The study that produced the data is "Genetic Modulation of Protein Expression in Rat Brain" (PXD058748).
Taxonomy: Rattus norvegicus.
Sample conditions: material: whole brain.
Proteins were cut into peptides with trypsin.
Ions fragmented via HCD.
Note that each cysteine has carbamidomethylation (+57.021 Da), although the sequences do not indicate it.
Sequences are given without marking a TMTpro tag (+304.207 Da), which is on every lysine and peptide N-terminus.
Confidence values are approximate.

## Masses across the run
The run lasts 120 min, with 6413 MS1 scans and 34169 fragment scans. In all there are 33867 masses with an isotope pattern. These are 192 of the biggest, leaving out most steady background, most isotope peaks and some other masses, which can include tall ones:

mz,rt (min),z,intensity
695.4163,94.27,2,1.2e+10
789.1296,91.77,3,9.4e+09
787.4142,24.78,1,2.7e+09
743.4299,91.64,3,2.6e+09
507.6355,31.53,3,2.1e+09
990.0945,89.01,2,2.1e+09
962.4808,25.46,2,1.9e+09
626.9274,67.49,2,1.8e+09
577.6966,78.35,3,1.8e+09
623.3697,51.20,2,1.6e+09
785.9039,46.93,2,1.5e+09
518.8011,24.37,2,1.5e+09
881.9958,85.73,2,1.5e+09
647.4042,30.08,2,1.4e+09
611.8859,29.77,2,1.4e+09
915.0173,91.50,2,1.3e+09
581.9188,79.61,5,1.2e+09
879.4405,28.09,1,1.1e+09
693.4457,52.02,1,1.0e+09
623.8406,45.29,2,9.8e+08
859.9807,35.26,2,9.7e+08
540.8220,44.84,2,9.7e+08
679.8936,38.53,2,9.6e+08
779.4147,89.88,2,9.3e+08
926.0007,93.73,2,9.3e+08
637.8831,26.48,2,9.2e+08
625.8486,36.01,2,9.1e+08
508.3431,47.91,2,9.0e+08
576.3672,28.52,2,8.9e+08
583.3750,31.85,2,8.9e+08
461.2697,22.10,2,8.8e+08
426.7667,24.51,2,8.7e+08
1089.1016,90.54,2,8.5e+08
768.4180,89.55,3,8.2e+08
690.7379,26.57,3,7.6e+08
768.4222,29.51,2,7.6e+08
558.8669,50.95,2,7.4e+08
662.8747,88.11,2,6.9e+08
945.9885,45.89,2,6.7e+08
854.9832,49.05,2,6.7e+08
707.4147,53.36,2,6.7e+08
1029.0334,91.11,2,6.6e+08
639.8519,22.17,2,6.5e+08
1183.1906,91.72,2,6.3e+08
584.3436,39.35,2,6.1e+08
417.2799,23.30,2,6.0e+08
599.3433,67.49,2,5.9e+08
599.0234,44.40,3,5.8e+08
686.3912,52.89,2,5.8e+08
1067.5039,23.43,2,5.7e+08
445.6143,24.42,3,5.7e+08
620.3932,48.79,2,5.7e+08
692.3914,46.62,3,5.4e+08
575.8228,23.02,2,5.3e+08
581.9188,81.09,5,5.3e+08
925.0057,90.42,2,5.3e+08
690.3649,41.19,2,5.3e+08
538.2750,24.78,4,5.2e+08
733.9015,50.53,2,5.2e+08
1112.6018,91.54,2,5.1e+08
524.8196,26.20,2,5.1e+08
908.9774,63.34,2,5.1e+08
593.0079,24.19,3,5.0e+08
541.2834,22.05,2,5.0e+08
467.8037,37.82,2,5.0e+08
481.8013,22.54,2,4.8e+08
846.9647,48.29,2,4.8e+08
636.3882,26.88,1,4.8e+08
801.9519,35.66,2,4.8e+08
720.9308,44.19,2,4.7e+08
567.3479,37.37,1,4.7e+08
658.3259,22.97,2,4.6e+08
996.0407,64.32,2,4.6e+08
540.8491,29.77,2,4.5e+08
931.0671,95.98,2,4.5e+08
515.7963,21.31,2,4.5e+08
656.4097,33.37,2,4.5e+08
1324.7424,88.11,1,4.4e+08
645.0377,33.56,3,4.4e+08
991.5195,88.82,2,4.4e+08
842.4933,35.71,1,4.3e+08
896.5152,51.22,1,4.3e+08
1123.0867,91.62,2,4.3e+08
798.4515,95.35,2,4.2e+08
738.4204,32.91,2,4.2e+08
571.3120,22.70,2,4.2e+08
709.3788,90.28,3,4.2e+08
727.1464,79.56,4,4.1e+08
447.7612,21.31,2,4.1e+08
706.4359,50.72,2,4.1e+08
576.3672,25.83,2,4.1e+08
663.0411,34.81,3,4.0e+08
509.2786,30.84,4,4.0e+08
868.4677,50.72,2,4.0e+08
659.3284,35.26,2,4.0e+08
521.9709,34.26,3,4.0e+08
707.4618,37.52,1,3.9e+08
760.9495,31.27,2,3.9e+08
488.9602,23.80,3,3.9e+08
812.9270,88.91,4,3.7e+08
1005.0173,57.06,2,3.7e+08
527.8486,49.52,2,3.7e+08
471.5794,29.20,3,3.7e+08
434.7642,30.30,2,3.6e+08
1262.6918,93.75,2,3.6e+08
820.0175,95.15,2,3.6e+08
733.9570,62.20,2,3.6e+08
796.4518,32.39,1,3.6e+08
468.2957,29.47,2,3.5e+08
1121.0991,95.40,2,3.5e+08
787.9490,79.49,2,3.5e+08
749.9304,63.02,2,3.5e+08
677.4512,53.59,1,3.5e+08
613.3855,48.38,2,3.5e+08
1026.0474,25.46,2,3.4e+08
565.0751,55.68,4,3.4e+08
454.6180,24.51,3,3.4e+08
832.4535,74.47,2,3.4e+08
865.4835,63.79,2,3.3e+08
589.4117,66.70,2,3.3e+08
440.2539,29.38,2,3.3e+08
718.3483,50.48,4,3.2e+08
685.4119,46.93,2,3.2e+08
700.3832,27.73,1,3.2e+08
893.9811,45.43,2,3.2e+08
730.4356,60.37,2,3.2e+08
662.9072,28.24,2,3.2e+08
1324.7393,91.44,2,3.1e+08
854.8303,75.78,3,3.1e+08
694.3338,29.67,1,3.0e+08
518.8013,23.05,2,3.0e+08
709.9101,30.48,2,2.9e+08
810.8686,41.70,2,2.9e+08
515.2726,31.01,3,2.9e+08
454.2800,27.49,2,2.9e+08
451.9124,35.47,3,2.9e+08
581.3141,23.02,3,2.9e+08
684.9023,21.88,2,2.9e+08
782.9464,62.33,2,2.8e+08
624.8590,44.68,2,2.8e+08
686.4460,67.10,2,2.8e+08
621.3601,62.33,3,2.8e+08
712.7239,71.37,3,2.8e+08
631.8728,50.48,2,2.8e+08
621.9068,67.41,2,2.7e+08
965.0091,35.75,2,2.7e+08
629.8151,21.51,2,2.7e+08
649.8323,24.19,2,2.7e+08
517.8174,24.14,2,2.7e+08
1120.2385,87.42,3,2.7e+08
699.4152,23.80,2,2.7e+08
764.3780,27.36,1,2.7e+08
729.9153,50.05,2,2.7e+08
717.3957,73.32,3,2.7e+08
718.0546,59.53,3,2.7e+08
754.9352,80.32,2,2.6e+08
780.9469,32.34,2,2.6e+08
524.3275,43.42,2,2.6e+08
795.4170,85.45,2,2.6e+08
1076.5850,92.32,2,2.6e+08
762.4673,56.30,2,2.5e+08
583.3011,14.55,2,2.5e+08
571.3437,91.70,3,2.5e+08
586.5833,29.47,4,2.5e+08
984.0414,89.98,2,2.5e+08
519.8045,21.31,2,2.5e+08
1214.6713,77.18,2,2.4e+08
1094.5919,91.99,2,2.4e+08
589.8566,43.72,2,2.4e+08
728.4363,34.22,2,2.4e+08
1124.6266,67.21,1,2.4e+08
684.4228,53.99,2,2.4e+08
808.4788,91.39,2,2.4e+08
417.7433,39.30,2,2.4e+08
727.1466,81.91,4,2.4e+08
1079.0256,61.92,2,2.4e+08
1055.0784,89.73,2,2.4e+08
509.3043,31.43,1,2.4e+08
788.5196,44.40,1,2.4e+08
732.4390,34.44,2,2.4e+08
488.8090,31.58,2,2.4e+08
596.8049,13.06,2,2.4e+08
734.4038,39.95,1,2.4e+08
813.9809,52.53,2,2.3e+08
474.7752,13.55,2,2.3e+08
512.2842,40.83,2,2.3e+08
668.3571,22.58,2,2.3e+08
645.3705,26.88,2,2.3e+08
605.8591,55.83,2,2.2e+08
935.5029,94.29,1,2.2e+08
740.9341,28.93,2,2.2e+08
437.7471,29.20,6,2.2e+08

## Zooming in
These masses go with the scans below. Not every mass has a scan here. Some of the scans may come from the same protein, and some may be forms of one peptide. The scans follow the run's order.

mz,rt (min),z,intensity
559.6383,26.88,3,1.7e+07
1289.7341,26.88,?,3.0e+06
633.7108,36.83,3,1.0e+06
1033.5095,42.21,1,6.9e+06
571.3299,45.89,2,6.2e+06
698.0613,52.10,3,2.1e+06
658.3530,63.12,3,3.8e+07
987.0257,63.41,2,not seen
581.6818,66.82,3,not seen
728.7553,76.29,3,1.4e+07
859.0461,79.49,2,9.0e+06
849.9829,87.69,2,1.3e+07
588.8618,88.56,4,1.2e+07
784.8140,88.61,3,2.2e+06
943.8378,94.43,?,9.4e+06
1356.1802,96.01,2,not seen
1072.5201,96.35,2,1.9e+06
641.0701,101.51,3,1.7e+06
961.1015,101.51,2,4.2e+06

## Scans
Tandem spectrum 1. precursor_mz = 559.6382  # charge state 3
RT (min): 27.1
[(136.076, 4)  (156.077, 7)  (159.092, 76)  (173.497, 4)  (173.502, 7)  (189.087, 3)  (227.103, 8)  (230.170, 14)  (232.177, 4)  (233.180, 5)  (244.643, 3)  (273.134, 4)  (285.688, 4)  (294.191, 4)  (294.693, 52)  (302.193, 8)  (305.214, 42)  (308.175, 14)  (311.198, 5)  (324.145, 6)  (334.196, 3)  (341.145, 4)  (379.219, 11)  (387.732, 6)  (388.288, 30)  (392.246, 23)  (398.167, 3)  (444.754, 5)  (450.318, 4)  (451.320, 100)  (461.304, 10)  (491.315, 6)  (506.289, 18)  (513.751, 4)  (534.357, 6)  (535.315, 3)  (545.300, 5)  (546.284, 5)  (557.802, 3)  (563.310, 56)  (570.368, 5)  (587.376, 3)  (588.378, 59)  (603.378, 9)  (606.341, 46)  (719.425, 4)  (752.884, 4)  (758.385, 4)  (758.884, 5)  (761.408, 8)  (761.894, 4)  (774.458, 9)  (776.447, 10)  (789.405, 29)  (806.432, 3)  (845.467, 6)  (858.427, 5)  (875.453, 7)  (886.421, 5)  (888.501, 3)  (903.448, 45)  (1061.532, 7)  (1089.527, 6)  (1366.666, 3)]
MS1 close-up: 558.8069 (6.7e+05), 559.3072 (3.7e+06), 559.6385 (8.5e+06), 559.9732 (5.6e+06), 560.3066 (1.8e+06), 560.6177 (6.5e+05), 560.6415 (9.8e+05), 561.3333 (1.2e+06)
Interpreted peaks:
y1: 451.320
y2: 588.378
y2^2: 294.693
y3: 774.458
y3^2: 387.732
y4: 888.501
y4^2: 444.754
y6^2: 557.802
b1: 392.246
b2: 506.289
b3: 563.310
b5: 789.405
b6: 903.448
b7: 1089.527
y2-18: 570.368
y3-17^2: 379.219
b3-18: 545.300
b3-17: 546.284
b6-17: 886.421
a3: 535.315
a5: 761.408
a6: 875.453
a7: 1061.532
int PE: 227.103
int WH: 324.145
int PEN: 341.145
int NGPE: 398.167
imm(W): 159.092
cleaved tag: 305.214
Peptide call: SNGPENWHK [firm, 99%]

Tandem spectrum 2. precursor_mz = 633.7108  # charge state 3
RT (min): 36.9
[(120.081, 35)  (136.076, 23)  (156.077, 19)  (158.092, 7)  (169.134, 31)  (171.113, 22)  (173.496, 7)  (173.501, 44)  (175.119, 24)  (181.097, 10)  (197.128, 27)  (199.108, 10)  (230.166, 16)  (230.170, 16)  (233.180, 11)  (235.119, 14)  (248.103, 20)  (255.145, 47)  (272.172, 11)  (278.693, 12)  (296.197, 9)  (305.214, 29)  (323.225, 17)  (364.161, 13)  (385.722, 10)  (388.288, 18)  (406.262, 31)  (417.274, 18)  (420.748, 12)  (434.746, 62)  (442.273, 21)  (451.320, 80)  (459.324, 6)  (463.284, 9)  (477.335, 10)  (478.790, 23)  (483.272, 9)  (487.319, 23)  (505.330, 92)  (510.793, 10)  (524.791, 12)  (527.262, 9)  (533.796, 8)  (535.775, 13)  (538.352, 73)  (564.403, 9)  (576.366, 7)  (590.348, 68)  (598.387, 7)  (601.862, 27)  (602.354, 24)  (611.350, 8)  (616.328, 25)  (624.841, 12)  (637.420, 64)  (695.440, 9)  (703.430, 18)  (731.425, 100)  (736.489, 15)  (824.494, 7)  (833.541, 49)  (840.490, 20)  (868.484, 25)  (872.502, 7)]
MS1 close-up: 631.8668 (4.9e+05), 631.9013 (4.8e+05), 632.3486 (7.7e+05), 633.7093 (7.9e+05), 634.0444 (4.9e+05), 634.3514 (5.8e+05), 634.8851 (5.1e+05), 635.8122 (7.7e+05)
Interpreted peaks:
y1: 451.320
y2: 538.352
y3: 637.420
y4: 736.489
y5: 833.541
y5^2: 417.274
b1: 406.262
b2: 505.330
b4: 731.425
b5: 868.484
b5^2: 434.746
b6^2: 483.272
b7^2: 533.796
b2-18: 487.319
b7-18^2: 524.791
a2: 477.335
a4: 703.430
a5: 840.490
int VP-28: 169.134
int PT-28: 171.113
int PT-18: 181.097
int VP: 197.128
int PT: 199.108
int HP: 235.119
int PVV: 296.197
int PEH: 364.161
cleaved tag: 305.214
Peptide call: TVPEHPTPVVSK [firm, 99%]

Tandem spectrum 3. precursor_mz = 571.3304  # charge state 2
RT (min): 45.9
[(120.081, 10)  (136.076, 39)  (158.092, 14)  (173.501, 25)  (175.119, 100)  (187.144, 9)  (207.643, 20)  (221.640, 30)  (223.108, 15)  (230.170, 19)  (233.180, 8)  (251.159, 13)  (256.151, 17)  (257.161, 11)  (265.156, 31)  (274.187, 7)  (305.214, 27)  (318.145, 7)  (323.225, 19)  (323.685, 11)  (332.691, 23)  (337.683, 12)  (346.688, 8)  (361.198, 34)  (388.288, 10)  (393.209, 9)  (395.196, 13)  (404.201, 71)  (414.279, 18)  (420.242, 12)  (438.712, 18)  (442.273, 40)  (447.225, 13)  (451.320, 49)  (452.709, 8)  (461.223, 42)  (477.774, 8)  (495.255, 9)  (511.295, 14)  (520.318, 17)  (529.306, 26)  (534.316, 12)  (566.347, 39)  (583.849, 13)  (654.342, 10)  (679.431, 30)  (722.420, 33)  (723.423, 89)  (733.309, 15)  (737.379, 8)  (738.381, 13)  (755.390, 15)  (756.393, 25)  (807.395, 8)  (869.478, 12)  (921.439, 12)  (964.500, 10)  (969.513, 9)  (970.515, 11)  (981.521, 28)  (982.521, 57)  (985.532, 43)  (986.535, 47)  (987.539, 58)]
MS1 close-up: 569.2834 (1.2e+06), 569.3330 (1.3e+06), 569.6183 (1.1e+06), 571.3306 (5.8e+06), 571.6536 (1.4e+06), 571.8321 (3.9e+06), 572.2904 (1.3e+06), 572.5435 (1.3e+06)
Interpreted peaks:
y1: 175.119
y2: 274.187
y6: 722.420
b1: 420.242
b3: 654.342
b4: 755.390
y1-17: 158.092
y2-17: 257.161
b4-18: 737.379
imm(F): 120.081
cleaved tag: 305.214
Peptide call: DSFTLVR [good, 90%]

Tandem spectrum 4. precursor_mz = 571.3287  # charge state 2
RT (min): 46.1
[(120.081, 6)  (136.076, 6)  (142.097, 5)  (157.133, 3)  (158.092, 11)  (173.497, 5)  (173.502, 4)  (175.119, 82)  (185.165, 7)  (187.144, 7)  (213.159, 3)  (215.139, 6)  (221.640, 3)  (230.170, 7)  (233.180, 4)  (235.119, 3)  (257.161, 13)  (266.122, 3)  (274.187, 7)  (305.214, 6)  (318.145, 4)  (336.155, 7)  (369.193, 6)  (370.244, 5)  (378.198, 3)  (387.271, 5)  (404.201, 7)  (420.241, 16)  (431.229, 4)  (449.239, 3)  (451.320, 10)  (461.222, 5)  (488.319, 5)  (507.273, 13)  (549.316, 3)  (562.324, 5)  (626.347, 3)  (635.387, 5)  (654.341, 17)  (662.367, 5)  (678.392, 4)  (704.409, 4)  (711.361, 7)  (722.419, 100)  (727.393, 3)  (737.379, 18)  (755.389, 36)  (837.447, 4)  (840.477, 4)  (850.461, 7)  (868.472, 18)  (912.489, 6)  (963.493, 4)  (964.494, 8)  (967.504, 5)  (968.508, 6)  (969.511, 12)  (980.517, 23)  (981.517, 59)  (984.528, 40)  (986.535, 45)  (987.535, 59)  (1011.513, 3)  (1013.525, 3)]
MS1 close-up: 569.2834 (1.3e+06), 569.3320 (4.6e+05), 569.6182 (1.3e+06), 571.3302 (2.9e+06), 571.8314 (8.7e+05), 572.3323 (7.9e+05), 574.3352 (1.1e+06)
The same precursor as scan 3 and at about the same time. The peaks in common include scan 3's b1, b3, b4, y1, y2 and y6.
Interpreted peaks:
y1: 175.119
y2: 274.187
y3: 387.271
y4: 488.319
y5: 635.387
y6: 722.419
b1: 420.241
b2: 507.273
b3: 654.341
b4: 755.389
b5: 868.472
y1-17: 158.092
y2-17: 257.161
y3-17: 370.244
y6-18: 704.409
b4-18: 737.379
b5-18: 850.461
a3: 626.347
a4: 727.393
a5: 840.477
precursor-18^2: 562.324
int LV-28: 185.165
int TL-28: 187.144
int LV: 213.159
int TL: 215.139
int SFT-18: 318.145
int SFT: 336.155
int SFTL: 449.239
imm(F): 120.081
cleaved tag: 305.214
Peptide call: DSFTLVR [firm, 99%]

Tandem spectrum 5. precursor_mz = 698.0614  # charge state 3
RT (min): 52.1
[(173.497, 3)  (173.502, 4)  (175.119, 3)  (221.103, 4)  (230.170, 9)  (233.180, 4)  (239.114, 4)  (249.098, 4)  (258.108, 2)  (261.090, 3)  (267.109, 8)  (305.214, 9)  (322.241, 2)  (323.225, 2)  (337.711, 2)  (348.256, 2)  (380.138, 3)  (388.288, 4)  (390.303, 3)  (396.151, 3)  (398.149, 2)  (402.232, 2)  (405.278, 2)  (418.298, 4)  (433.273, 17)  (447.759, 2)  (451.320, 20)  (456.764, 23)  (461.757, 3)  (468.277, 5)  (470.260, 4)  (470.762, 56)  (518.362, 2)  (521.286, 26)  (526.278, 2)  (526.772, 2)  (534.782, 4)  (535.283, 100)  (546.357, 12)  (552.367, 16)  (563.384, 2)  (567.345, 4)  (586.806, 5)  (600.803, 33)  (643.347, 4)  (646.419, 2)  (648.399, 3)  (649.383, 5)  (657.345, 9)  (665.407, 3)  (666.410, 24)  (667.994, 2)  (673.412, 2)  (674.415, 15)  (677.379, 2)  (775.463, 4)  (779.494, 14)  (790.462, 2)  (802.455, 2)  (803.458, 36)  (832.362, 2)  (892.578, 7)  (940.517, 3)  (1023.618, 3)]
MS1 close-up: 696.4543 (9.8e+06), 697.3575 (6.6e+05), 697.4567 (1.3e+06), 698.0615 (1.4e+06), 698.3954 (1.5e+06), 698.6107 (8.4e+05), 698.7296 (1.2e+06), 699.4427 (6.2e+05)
Interpreted peaks:
y1: 451.320
y2: 552.367
y3: 666.410
y4: 779.494
y5: 892.578
y6: 1023.618
b1: 433.273
b2: 546.357
b3: 674.415
b4: 803.458
b5: 940.517
b5^2: 470.762
b6^2: 535.283
b7^2: 600.803
b8^2: 657.345
y3-18: 648.399
y3-17: 649.383
b5-18^2: 461.757
b6-18^2: 526.278
b6-17^2: 526.772
a1: 405.278
a2: 518.362
a3: 646.419
a4: 775.463
int EH-28: 239.114
int EH-18: 249.098
int QE: 258.108
int EM: 261.090
int EH: 267.109
int HEM-18: 380.138
int EHE: 396.151
int HEM: 398.149
cleaved tag: 305.214
Peptide call: QLQEHEMLLNTK [firm, 99%]

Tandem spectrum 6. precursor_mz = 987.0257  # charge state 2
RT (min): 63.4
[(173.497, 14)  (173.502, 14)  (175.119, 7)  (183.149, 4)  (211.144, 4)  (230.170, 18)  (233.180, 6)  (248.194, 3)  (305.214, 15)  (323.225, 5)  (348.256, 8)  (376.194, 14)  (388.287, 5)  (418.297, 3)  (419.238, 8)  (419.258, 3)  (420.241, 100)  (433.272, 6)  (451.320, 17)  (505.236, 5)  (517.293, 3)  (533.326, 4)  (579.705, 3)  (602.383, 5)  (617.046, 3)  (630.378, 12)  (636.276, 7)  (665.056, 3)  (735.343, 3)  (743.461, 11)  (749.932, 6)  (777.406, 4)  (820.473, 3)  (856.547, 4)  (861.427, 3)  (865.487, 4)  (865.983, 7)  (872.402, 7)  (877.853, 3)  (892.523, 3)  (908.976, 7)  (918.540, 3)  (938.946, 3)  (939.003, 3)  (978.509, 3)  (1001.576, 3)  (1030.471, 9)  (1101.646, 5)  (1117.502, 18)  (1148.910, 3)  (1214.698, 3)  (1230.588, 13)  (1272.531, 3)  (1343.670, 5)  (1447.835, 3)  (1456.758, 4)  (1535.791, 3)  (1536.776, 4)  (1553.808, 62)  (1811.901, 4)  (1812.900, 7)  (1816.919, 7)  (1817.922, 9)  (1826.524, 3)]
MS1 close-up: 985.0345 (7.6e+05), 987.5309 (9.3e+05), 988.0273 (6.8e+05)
Interpreted peaks:
y1: 175.119
y4: 376.194
y5: 505.236
y6: 636.276
y7: 735.343
y8: 872.402
y10: 1030.471
y11: 1117.502
y12: 1230.588
y13: 1343.670
y14: 1456.758
y15: 1553.808
y15^2: 777.406
b1: 420.241
b2: 517.293
b3: 630.378
b4: 743.461
b5: 856.547
b8: 1101.646
y15-18: 1535.791
y15-17: 1536.776
a3: 602.383
precursor-17^2: 978.509
int PL-28: 183.149
int PL: 211.144
cleaved tag: 305.214
Peptide call: DPLLLSGTHVMEGSGR [firm, 99%]

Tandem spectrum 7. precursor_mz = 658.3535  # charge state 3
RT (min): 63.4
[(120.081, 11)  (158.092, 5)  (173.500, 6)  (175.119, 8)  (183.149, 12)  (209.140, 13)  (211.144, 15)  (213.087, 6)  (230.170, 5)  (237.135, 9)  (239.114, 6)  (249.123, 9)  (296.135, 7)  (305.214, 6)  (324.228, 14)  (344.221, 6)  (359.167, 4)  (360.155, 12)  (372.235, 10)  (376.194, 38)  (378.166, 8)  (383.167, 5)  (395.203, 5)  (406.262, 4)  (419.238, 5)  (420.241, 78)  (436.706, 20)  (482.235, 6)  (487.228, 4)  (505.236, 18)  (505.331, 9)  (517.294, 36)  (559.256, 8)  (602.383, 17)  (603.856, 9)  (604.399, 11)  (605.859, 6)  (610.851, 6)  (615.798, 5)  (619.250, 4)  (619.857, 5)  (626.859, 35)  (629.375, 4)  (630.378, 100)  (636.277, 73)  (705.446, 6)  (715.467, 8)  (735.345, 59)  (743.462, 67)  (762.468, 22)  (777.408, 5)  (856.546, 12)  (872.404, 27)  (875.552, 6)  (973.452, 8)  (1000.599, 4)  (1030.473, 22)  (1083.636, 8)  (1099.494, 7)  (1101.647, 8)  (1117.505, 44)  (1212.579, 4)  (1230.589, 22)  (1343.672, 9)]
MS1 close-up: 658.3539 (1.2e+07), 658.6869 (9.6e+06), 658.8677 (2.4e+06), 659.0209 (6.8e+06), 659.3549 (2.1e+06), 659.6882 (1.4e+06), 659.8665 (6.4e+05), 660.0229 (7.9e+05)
The same neutral mass as scan 6, in a different charge state and at about the same time. The peaks in common include scan 6's y6, y7, y8, y10, y11, y12, y13 and y15^2.
Interpreted peaks:
y1: 175.119
y4: 376.194
y5: 505.236
y6: 636.277
y7: 735.345
y8: 872.404
y8^2: 436.706
y9: 973.452
y9^2: 487.228
y10: 1030.473
y11: 1117.505
y11^2: 559.256
y12: 1230.589
y12^2: 615.798
y13: 1343.672
y15^2: 777.408
b1: 420.241
b2: 517.294
b3: 630.378
b4: 743.462
b5: 856.546
b7: 1000.599
b8: 1101.647
b9^2: 619.857
y1-17: 158.092
y4-17: 359.167
y6-17: 619.250
y11-18: 1099.494
y12-18: 1212.579
b8-18: 1083.636
b9-18^2: 610.851
a3: 602.383
a4: 715.467
int PL-28: 183.149
int HV-28: 209.140
int PL: 211.144
int HV: 237.135
int TH: 239.114
int GTH: 296.135
int PLL: 324.228
int SGTH: 383.167
int GTHV: 395.203
cleaved tag: 305.214
Peptide call: DPLLLSGTHVMEGSGR [firm, 99%]

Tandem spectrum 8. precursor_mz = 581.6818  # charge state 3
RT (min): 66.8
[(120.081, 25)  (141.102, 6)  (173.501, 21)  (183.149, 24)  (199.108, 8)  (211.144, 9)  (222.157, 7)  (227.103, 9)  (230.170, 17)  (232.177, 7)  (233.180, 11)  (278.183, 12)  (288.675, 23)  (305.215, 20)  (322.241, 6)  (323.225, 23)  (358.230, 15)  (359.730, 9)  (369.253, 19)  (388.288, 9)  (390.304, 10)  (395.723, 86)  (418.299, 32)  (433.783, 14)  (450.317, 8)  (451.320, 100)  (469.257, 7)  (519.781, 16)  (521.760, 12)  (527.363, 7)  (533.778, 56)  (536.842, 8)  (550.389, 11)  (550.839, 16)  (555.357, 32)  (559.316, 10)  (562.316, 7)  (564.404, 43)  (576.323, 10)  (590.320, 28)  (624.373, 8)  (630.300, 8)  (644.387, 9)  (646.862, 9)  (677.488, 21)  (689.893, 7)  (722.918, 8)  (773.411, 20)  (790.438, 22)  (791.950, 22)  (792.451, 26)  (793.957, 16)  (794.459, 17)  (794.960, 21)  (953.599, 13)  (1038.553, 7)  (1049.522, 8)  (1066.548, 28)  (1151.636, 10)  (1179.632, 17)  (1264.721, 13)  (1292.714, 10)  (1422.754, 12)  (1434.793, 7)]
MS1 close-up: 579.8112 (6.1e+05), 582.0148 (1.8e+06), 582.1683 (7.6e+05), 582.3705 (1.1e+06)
Interpreted peaks:
y1: 451.320
y2: 564.404
y3: 677.488
y5: 953.599
b2^2: 288.675
b4: 790.438
b4^2: 395.723
b5^2: 469.257
b6: 1066.548
b6^2: 533.778
b7: 1179.632
b7^2: 590.320
b8: 1292.714
b8^2: 646.862
y8-18: 1264.721
b2-17: 559.316
b4-17: 773.411
b6-17: 1049.522
a6: 1038.553
a7: 1151.636
imm(F): 120.081
cleaved tag: 305.215
Peptide call: RDVDFELIK [firm, 99%]

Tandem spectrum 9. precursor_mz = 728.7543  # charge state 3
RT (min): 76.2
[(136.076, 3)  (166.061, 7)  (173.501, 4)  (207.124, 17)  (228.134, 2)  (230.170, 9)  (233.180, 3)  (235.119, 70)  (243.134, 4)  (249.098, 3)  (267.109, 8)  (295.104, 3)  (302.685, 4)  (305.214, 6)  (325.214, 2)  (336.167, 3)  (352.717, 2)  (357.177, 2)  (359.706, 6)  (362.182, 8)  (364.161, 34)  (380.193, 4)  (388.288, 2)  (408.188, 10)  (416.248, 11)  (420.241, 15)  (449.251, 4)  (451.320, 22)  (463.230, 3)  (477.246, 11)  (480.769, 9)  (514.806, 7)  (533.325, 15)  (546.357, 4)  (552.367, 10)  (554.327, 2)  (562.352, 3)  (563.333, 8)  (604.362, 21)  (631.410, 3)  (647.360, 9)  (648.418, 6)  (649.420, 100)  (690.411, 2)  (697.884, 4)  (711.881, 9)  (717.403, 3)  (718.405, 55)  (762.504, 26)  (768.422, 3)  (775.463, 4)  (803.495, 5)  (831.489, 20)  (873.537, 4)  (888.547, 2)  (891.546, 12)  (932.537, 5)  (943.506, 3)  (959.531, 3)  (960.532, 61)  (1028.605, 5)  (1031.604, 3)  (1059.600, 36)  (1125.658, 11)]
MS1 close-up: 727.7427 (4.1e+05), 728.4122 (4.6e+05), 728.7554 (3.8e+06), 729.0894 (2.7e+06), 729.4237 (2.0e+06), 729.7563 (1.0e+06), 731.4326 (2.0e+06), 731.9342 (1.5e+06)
Interpreted peaks:
y1: 451.320
y2: 552.367
y3: 649.420
y3^2: 325.214
y4: 762.504
y5: 891.546
y6: 1028.605
y6^2: 514.806
y7: 1125.658
y7^2: 563.333
b1: 420.241
b2: 533.325
b3: 604.362
b4: 718.405
b5: 831.489
b6: 960.532
b7: 1059.600
b9^2: 647.360
b10^2: 711.881
b11^2: 768.422
y3-18: 631.410
y5-18: 873.537
y7-18^2: 554.327
b6-17: 943.506
a4: 690.411
a5: 803.495
a6: 932.537
a7: 1031.604
int PH-28: 207.124
int NL: 228.134
int PH: 235.119
int LE: 243.134
int HE-18: 249.098
int HE: 267.109
int NLE: 357.177
int HEL-18: 362.182
int PHE: 364.161
int HEL: 380.193
int EVPH: 463.230
int PHEL: 477.246
cleaved tag: 305.214
Peptide call: DLANLEVPHELPTK [firm, 99%]

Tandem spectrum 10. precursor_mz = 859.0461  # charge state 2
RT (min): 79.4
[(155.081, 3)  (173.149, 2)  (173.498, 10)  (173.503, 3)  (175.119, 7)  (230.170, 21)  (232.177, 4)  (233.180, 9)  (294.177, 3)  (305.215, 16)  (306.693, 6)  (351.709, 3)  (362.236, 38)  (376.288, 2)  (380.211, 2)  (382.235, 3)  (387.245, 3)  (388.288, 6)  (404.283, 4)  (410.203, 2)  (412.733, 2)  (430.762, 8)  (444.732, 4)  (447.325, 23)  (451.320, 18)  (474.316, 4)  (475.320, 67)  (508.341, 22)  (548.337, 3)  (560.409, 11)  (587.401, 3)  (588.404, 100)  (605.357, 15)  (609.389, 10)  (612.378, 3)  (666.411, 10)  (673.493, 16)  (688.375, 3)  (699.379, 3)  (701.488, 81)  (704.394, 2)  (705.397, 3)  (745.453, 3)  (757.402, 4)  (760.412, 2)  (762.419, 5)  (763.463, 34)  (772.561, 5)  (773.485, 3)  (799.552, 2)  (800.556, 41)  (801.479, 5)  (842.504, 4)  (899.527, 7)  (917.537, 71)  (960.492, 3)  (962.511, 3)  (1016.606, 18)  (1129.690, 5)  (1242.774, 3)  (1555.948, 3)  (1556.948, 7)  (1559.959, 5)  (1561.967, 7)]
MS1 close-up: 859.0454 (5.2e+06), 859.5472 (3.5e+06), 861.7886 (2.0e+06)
Interpreted peaks:
y1: 451.320
y2: 508.341
y3: 609.389
y4: 666.411
y5: 763.463
y6^2: 430.762
y7: 917.537
y8: 1016.606
y9: 1129.690
y10: 1242.774
b1: 362.236
b2: 475.320
b3: 588.404
b4: 701.488
b5: 800.556
y5-18: 745.453
y6-18: 842.504
y7-18: 899.527
a2: 447.325
a3: 560.409
a4: 673.493
a5: 772.561
int GP: 155.081
int PPGTG: 410.203
cleaved tag: 305.215
Peptide call: GILLVGPPGTGK [firm, 99%]

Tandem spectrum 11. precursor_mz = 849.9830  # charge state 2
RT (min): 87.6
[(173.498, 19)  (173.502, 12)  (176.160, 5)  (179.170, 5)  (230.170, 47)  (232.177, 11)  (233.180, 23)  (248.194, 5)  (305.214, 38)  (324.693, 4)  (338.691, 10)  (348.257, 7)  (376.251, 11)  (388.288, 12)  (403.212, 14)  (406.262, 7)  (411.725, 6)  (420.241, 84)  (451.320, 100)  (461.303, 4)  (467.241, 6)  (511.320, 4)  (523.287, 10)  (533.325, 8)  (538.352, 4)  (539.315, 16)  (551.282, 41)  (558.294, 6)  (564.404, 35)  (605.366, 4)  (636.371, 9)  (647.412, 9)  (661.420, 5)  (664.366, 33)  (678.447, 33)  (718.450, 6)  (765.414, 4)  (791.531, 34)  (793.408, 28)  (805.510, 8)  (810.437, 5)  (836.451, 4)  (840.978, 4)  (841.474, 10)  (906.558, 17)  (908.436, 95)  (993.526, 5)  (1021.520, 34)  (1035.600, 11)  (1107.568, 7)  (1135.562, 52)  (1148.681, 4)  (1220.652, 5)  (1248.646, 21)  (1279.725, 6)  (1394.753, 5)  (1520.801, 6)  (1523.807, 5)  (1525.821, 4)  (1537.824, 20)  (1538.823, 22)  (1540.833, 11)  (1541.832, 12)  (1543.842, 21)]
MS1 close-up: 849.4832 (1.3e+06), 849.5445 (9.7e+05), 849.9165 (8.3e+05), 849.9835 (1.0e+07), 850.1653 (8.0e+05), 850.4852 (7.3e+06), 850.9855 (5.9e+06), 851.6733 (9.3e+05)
Interpreted peaks:
y1: 451.320
y2: 564.404
y3: 678.447
y4: 791.531
y5: 906.558
y6: 1035.600
y7: 1148.681
y8: 1279.725
b1: 420.241
b2: 551.282
b3: 664.366
b4: 793.408
b5: 908.436
b6: 1021.520
b7: 1135.562
b8: 1248.646
y3-17: 661.420
a2: 523.287
a3: 636.371
a4: 765.414
a6: 993.526
a7: 1107.568
a8: 1220.652
precursor-18^2: 840.978
precursor-17^2: 841.474
cleaved tag: 305.214
Peptide call: DMLEDLNIK [firm, 99%]

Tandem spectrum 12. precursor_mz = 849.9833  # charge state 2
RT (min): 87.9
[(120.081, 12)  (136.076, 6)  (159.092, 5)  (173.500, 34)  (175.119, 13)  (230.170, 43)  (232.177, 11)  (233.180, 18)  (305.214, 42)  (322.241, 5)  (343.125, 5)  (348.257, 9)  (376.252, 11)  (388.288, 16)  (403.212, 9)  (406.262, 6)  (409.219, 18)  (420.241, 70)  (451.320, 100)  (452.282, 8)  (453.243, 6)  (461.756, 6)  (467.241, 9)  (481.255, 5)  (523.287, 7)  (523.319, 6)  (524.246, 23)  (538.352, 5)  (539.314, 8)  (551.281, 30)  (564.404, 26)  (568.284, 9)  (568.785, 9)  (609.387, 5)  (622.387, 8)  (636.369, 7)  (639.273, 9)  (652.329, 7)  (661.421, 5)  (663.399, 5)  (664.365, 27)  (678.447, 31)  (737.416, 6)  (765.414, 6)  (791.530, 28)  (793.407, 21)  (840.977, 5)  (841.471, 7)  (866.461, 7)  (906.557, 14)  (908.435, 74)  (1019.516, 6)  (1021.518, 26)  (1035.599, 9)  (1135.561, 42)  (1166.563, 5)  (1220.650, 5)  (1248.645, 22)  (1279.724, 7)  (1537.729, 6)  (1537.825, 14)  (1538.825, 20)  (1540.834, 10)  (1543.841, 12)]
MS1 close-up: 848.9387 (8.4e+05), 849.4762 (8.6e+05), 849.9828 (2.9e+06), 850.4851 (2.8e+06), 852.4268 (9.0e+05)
The same precursor as scan 11 and at about the same time. Shared peaks include scan 11's b8, y1, y2, y3, y4, y5, y6 and y8.
Interpreted peaks:
y1: 451.320
y2: 564.404
y3: 678.447
y4: 791.530
y5: 906.557
y6: 1035.599
y8: 1279.724
b1: 420.241
b2: 551.281
b3: 664.365
b4: 793.407
b5: 908.435
b6: 1021.518
b7: 1135.561
b8: 1248.645
y3-17: 661.421
a2: 523.287
a3: 636.369
a4: 765.414
a8: 1220.650
precursor-18^2: 840.977
precursor-17^2: 841.471
cleaved tag: 305.214
Peptide call: DMLEDLNIK [firm, 99%]

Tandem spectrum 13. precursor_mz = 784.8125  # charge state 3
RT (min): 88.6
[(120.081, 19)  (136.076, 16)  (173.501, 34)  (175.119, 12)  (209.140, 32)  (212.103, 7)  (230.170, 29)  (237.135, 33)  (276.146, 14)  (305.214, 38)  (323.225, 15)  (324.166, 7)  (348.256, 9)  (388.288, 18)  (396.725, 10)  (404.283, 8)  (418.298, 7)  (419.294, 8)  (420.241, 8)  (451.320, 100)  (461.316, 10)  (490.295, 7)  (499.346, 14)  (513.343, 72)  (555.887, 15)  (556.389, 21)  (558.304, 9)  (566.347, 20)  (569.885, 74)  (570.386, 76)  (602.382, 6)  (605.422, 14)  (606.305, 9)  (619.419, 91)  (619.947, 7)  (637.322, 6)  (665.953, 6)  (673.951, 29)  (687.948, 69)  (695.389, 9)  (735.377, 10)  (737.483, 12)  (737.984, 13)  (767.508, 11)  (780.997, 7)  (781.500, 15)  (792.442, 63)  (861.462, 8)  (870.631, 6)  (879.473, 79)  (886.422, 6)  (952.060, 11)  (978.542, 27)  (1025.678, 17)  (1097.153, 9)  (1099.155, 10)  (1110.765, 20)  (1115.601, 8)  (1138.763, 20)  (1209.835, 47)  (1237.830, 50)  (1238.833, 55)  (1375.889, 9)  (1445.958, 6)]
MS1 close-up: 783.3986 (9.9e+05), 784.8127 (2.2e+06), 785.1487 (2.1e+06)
Interpreted peaks:
y1: 451.320
y2: 566.347
y3: 695.389
y4: 792.442
y4^2: 396.725
y5: 879.473
y6: 978.542
y7: 1115.601
y7^2: 558.304
b1: 461.316
b6: 1025.678
b6^2: 513.343
b7: 1138.763
b7^2: 569.885
b8: 1237.830
b8^2: 619.419
b9^2: 687.948
b10^2: 737.483
b11^2: 780.997
y5-18: 861.462
b4-17: 767.508
a7: 1110.765
a8: 1209.835
int VH-28: 209.140
int VH: 237.135
int HVS: 324.166
cleaved tag: 305.214
b7^2 13C: 570.386
b10^2 13C: 737.984
b8 13C: 1238.833
Peptide call: RPLILQLVHVSPEDK [firm, 99%]

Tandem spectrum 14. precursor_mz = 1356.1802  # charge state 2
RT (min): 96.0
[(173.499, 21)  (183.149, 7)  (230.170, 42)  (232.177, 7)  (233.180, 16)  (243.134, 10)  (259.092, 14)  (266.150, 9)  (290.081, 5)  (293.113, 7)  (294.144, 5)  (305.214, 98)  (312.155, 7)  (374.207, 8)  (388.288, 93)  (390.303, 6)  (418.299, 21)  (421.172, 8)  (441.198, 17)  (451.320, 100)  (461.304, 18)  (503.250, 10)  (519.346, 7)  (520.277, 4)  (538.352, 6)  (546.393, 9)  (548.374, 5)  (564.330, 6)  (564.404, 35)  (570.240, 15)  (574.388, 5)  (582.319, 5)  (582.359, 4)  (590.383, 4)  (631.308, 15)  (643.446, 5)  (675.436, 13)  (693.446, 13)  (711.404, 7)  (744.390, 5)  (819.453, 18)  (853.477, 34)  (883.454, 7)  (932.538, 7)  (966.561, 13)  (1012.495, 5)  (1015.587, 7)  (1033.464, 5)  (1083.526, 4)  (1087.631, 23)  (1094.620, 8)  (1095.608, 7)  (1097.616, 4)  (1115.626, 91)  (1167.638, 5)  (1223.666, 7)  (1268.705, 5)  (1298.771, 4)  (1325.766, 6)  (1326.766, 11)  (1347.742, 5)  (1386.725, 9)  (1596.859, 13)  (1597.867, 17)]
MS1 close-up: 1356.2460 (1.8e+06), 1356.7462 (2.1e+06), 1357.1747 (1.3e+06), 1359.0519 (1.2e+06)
Interpreted peaks:
y1: 451.320
y2: 582.359
y3: 711.404
y5: 883.454
y6: 1012.495
y7: 1083.526
b1: 418.299
b2: 519.346
b3: 590.383
b5: 819.453
b6: 932.538
b7: 1095.608
a1: 390.303
cleaved tag: 305.214
Peptide call: LTANDIYAEFWAEGDEMK [firm, 99%]

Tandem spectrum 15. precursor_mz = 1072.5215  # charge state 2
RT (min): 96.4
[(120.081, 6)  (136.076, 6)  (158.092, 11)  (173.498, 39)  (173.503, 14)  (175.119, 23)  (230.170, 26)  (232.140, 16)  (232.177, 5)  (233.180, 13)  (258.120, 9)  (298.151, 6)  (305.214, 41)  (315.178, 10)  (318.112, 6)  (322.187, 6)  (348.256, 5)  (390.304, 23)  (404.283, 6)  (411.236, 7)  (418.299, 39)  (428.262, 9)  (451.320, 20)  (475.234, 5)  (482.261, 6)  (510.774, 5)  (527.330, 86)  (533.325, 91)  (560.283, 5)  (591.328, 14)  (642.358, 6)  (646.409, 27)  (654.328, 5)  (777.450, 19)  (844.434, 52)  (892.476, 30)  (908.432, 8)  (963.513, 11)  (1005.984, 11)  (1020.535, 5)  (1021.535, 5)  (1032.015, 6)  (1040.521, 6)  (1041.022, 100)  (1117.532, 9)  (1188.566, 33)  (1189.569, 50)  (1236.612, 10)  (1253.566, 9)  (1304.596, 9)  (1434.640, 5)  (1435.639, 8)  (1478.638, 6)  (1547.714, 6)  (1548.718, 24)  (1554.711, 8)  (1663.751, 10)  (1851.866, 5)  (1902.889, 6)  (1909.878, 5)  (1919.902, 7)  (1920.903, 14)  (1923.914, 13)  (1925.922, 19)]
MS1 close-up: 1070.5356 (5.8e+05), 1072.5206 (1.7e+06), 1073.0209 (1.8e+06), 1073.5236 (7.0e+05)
Interpreted peaks:
y1: 175.119
y2: 232.140
y5: 591.328
y8: 908.432
b1: 418.299
b2: 533.325
b3: 646.409
b4: 777.450
b5: 892.476
b6: 963.513
b7: 1020.535
b9: 1236.612
y1-17: 158.092
y3-64: 315.178
y4-64: 428.262
y4-17: 475.234
y5-64: 527.330
y6-64: 642.358
y8-64: 844.434
y11-64: 1117.532
y12-64: 1188.566
y14-64: 1434.640
y15-64: 1547.714
a1: 390.304
precursor-64^2: 1040.521
int MDA: 318.112
cleaved tag: 305.214
b7 13C: 1021.535
y14-64 13C: 1435.639
Peptide call: LDLMDAGTDAMDVLM[+15.9949]GR [firm, 98%]

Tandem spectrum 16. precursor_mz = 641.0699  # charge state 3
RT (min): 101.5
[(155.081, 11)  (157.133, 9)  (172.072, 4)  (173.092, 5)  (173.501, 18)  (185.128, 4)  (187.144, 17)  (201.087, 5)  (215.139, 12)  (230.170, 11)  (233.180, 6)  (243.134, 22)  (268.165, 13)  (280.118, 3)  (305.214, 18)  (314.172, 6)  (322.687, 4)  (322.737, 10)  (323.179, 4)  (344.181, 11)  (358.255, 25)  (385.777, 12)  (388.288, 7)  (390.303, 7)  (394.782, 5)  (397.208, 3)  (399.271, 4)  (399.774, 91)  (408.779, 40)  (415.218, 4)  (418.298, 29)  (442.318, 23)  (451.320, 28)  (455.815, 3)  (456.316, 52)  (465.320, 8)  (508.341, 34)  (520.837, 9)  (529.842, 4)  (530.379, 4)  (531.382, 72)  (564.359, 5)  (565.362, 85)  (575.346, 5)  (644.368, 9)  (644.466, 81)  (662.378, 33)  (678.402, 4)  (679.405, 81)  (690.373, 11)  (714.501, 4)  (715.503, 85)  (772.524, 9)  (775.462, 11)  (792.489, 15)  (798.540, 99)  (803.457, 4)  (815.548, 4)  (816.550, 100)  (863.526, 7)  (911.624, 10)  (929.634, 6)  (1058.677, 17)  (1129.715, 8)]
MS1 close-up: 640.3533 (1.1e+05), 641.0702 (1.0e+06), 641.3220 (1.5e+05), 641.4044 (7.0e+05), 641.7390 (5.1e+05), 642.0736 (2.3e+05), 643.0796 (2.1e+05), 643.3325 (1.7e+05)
Interpreted peaks:
y1: 451.320
y2: 508.341
y3: 565.362
y4: 679.405
y5: 792.489
y6: 863.526
b1: 418.298
b2: 531.382
b3: 644.466
b4: 715.503
b5: 816.550
b6: 929.634
b7: 1058.677
b8: 1129.715
y4-17: 662.378
y5-17: 775.462
b5-18: 798.540
b6-18: 911.624
a1: 390.303
int AT-18: 155.081
int LA-28: 157.133
int NG: 172.072
int AT: 173.092
int LA: 185.128
int TI-28: 187.144
int EA: 201.087
int TI: 215.139
int IE: 243.134
int IEA: 314.172
int TIE: 344.181
int ATIE: 415.218
cleaved tag: 305.214
Peptide call: LLLATIEAINGGK [firm, 99%]

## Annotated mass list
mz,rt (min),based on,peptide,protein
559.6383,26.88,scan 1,SNGPENWHK,Ca2
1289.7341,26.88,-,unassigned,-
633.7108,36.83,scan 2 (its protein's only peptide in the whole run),TVPEHPTPVVSK,Kcnj13 (rests on one peptide)
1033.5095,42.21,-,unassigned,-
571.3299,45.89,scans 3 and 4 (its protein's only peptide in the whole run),DSFTLVR,F3 (rests on one peptide)
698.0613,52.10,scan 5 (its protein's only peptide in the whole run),QLQEHEMLLNTK,Krt222 (rests on one peptide)
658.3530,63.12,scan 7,DPLLLSGTHVMEGSGR,Atp2b1
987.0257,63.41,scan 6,DPLLLSGTHVMEGSGR,Atp2b1
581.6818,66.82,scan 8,RDVDFELIK,Cct5
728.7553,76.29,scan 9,DLANLEVPHELPTK,Gatad2b
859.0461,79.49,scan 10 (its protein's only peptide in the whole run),GILLVGPPGTGK,Yme1l1 (rests on one peptide)
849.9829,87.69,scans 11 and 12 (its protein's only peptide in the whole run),DMLEDLNIK,Serpina6 (rests on one peptide)
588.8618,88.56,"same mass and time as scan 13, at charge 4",RPLILQLVHVSPEDK,Dnm1l
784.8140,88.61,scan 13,RPLILQLVHVSPEDK,Dnm1l
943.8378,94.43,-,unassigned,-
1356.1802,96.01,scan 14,LTANDIYAEFWAEGDEMK,Pde10a
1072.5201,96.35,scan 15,LDLMDAGTDAMDVLM[+15.9949]GR,Dnm1l
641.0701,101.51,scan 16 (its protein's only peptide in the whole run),LLLATIEAINGGK,Aldh1a1 (rests on one peptide)
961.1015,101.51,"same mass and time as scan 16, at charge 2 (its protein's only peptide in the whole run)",LLLATIEAINGGK,Aldh1a1 (rests on one peptide)

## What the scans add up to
- Scans 13 and 15: 2 peptides of Dynamin-1-like protein (Dnm1l, O35303). These scans cover residues 61-75 and 230-246 of its 755 residues.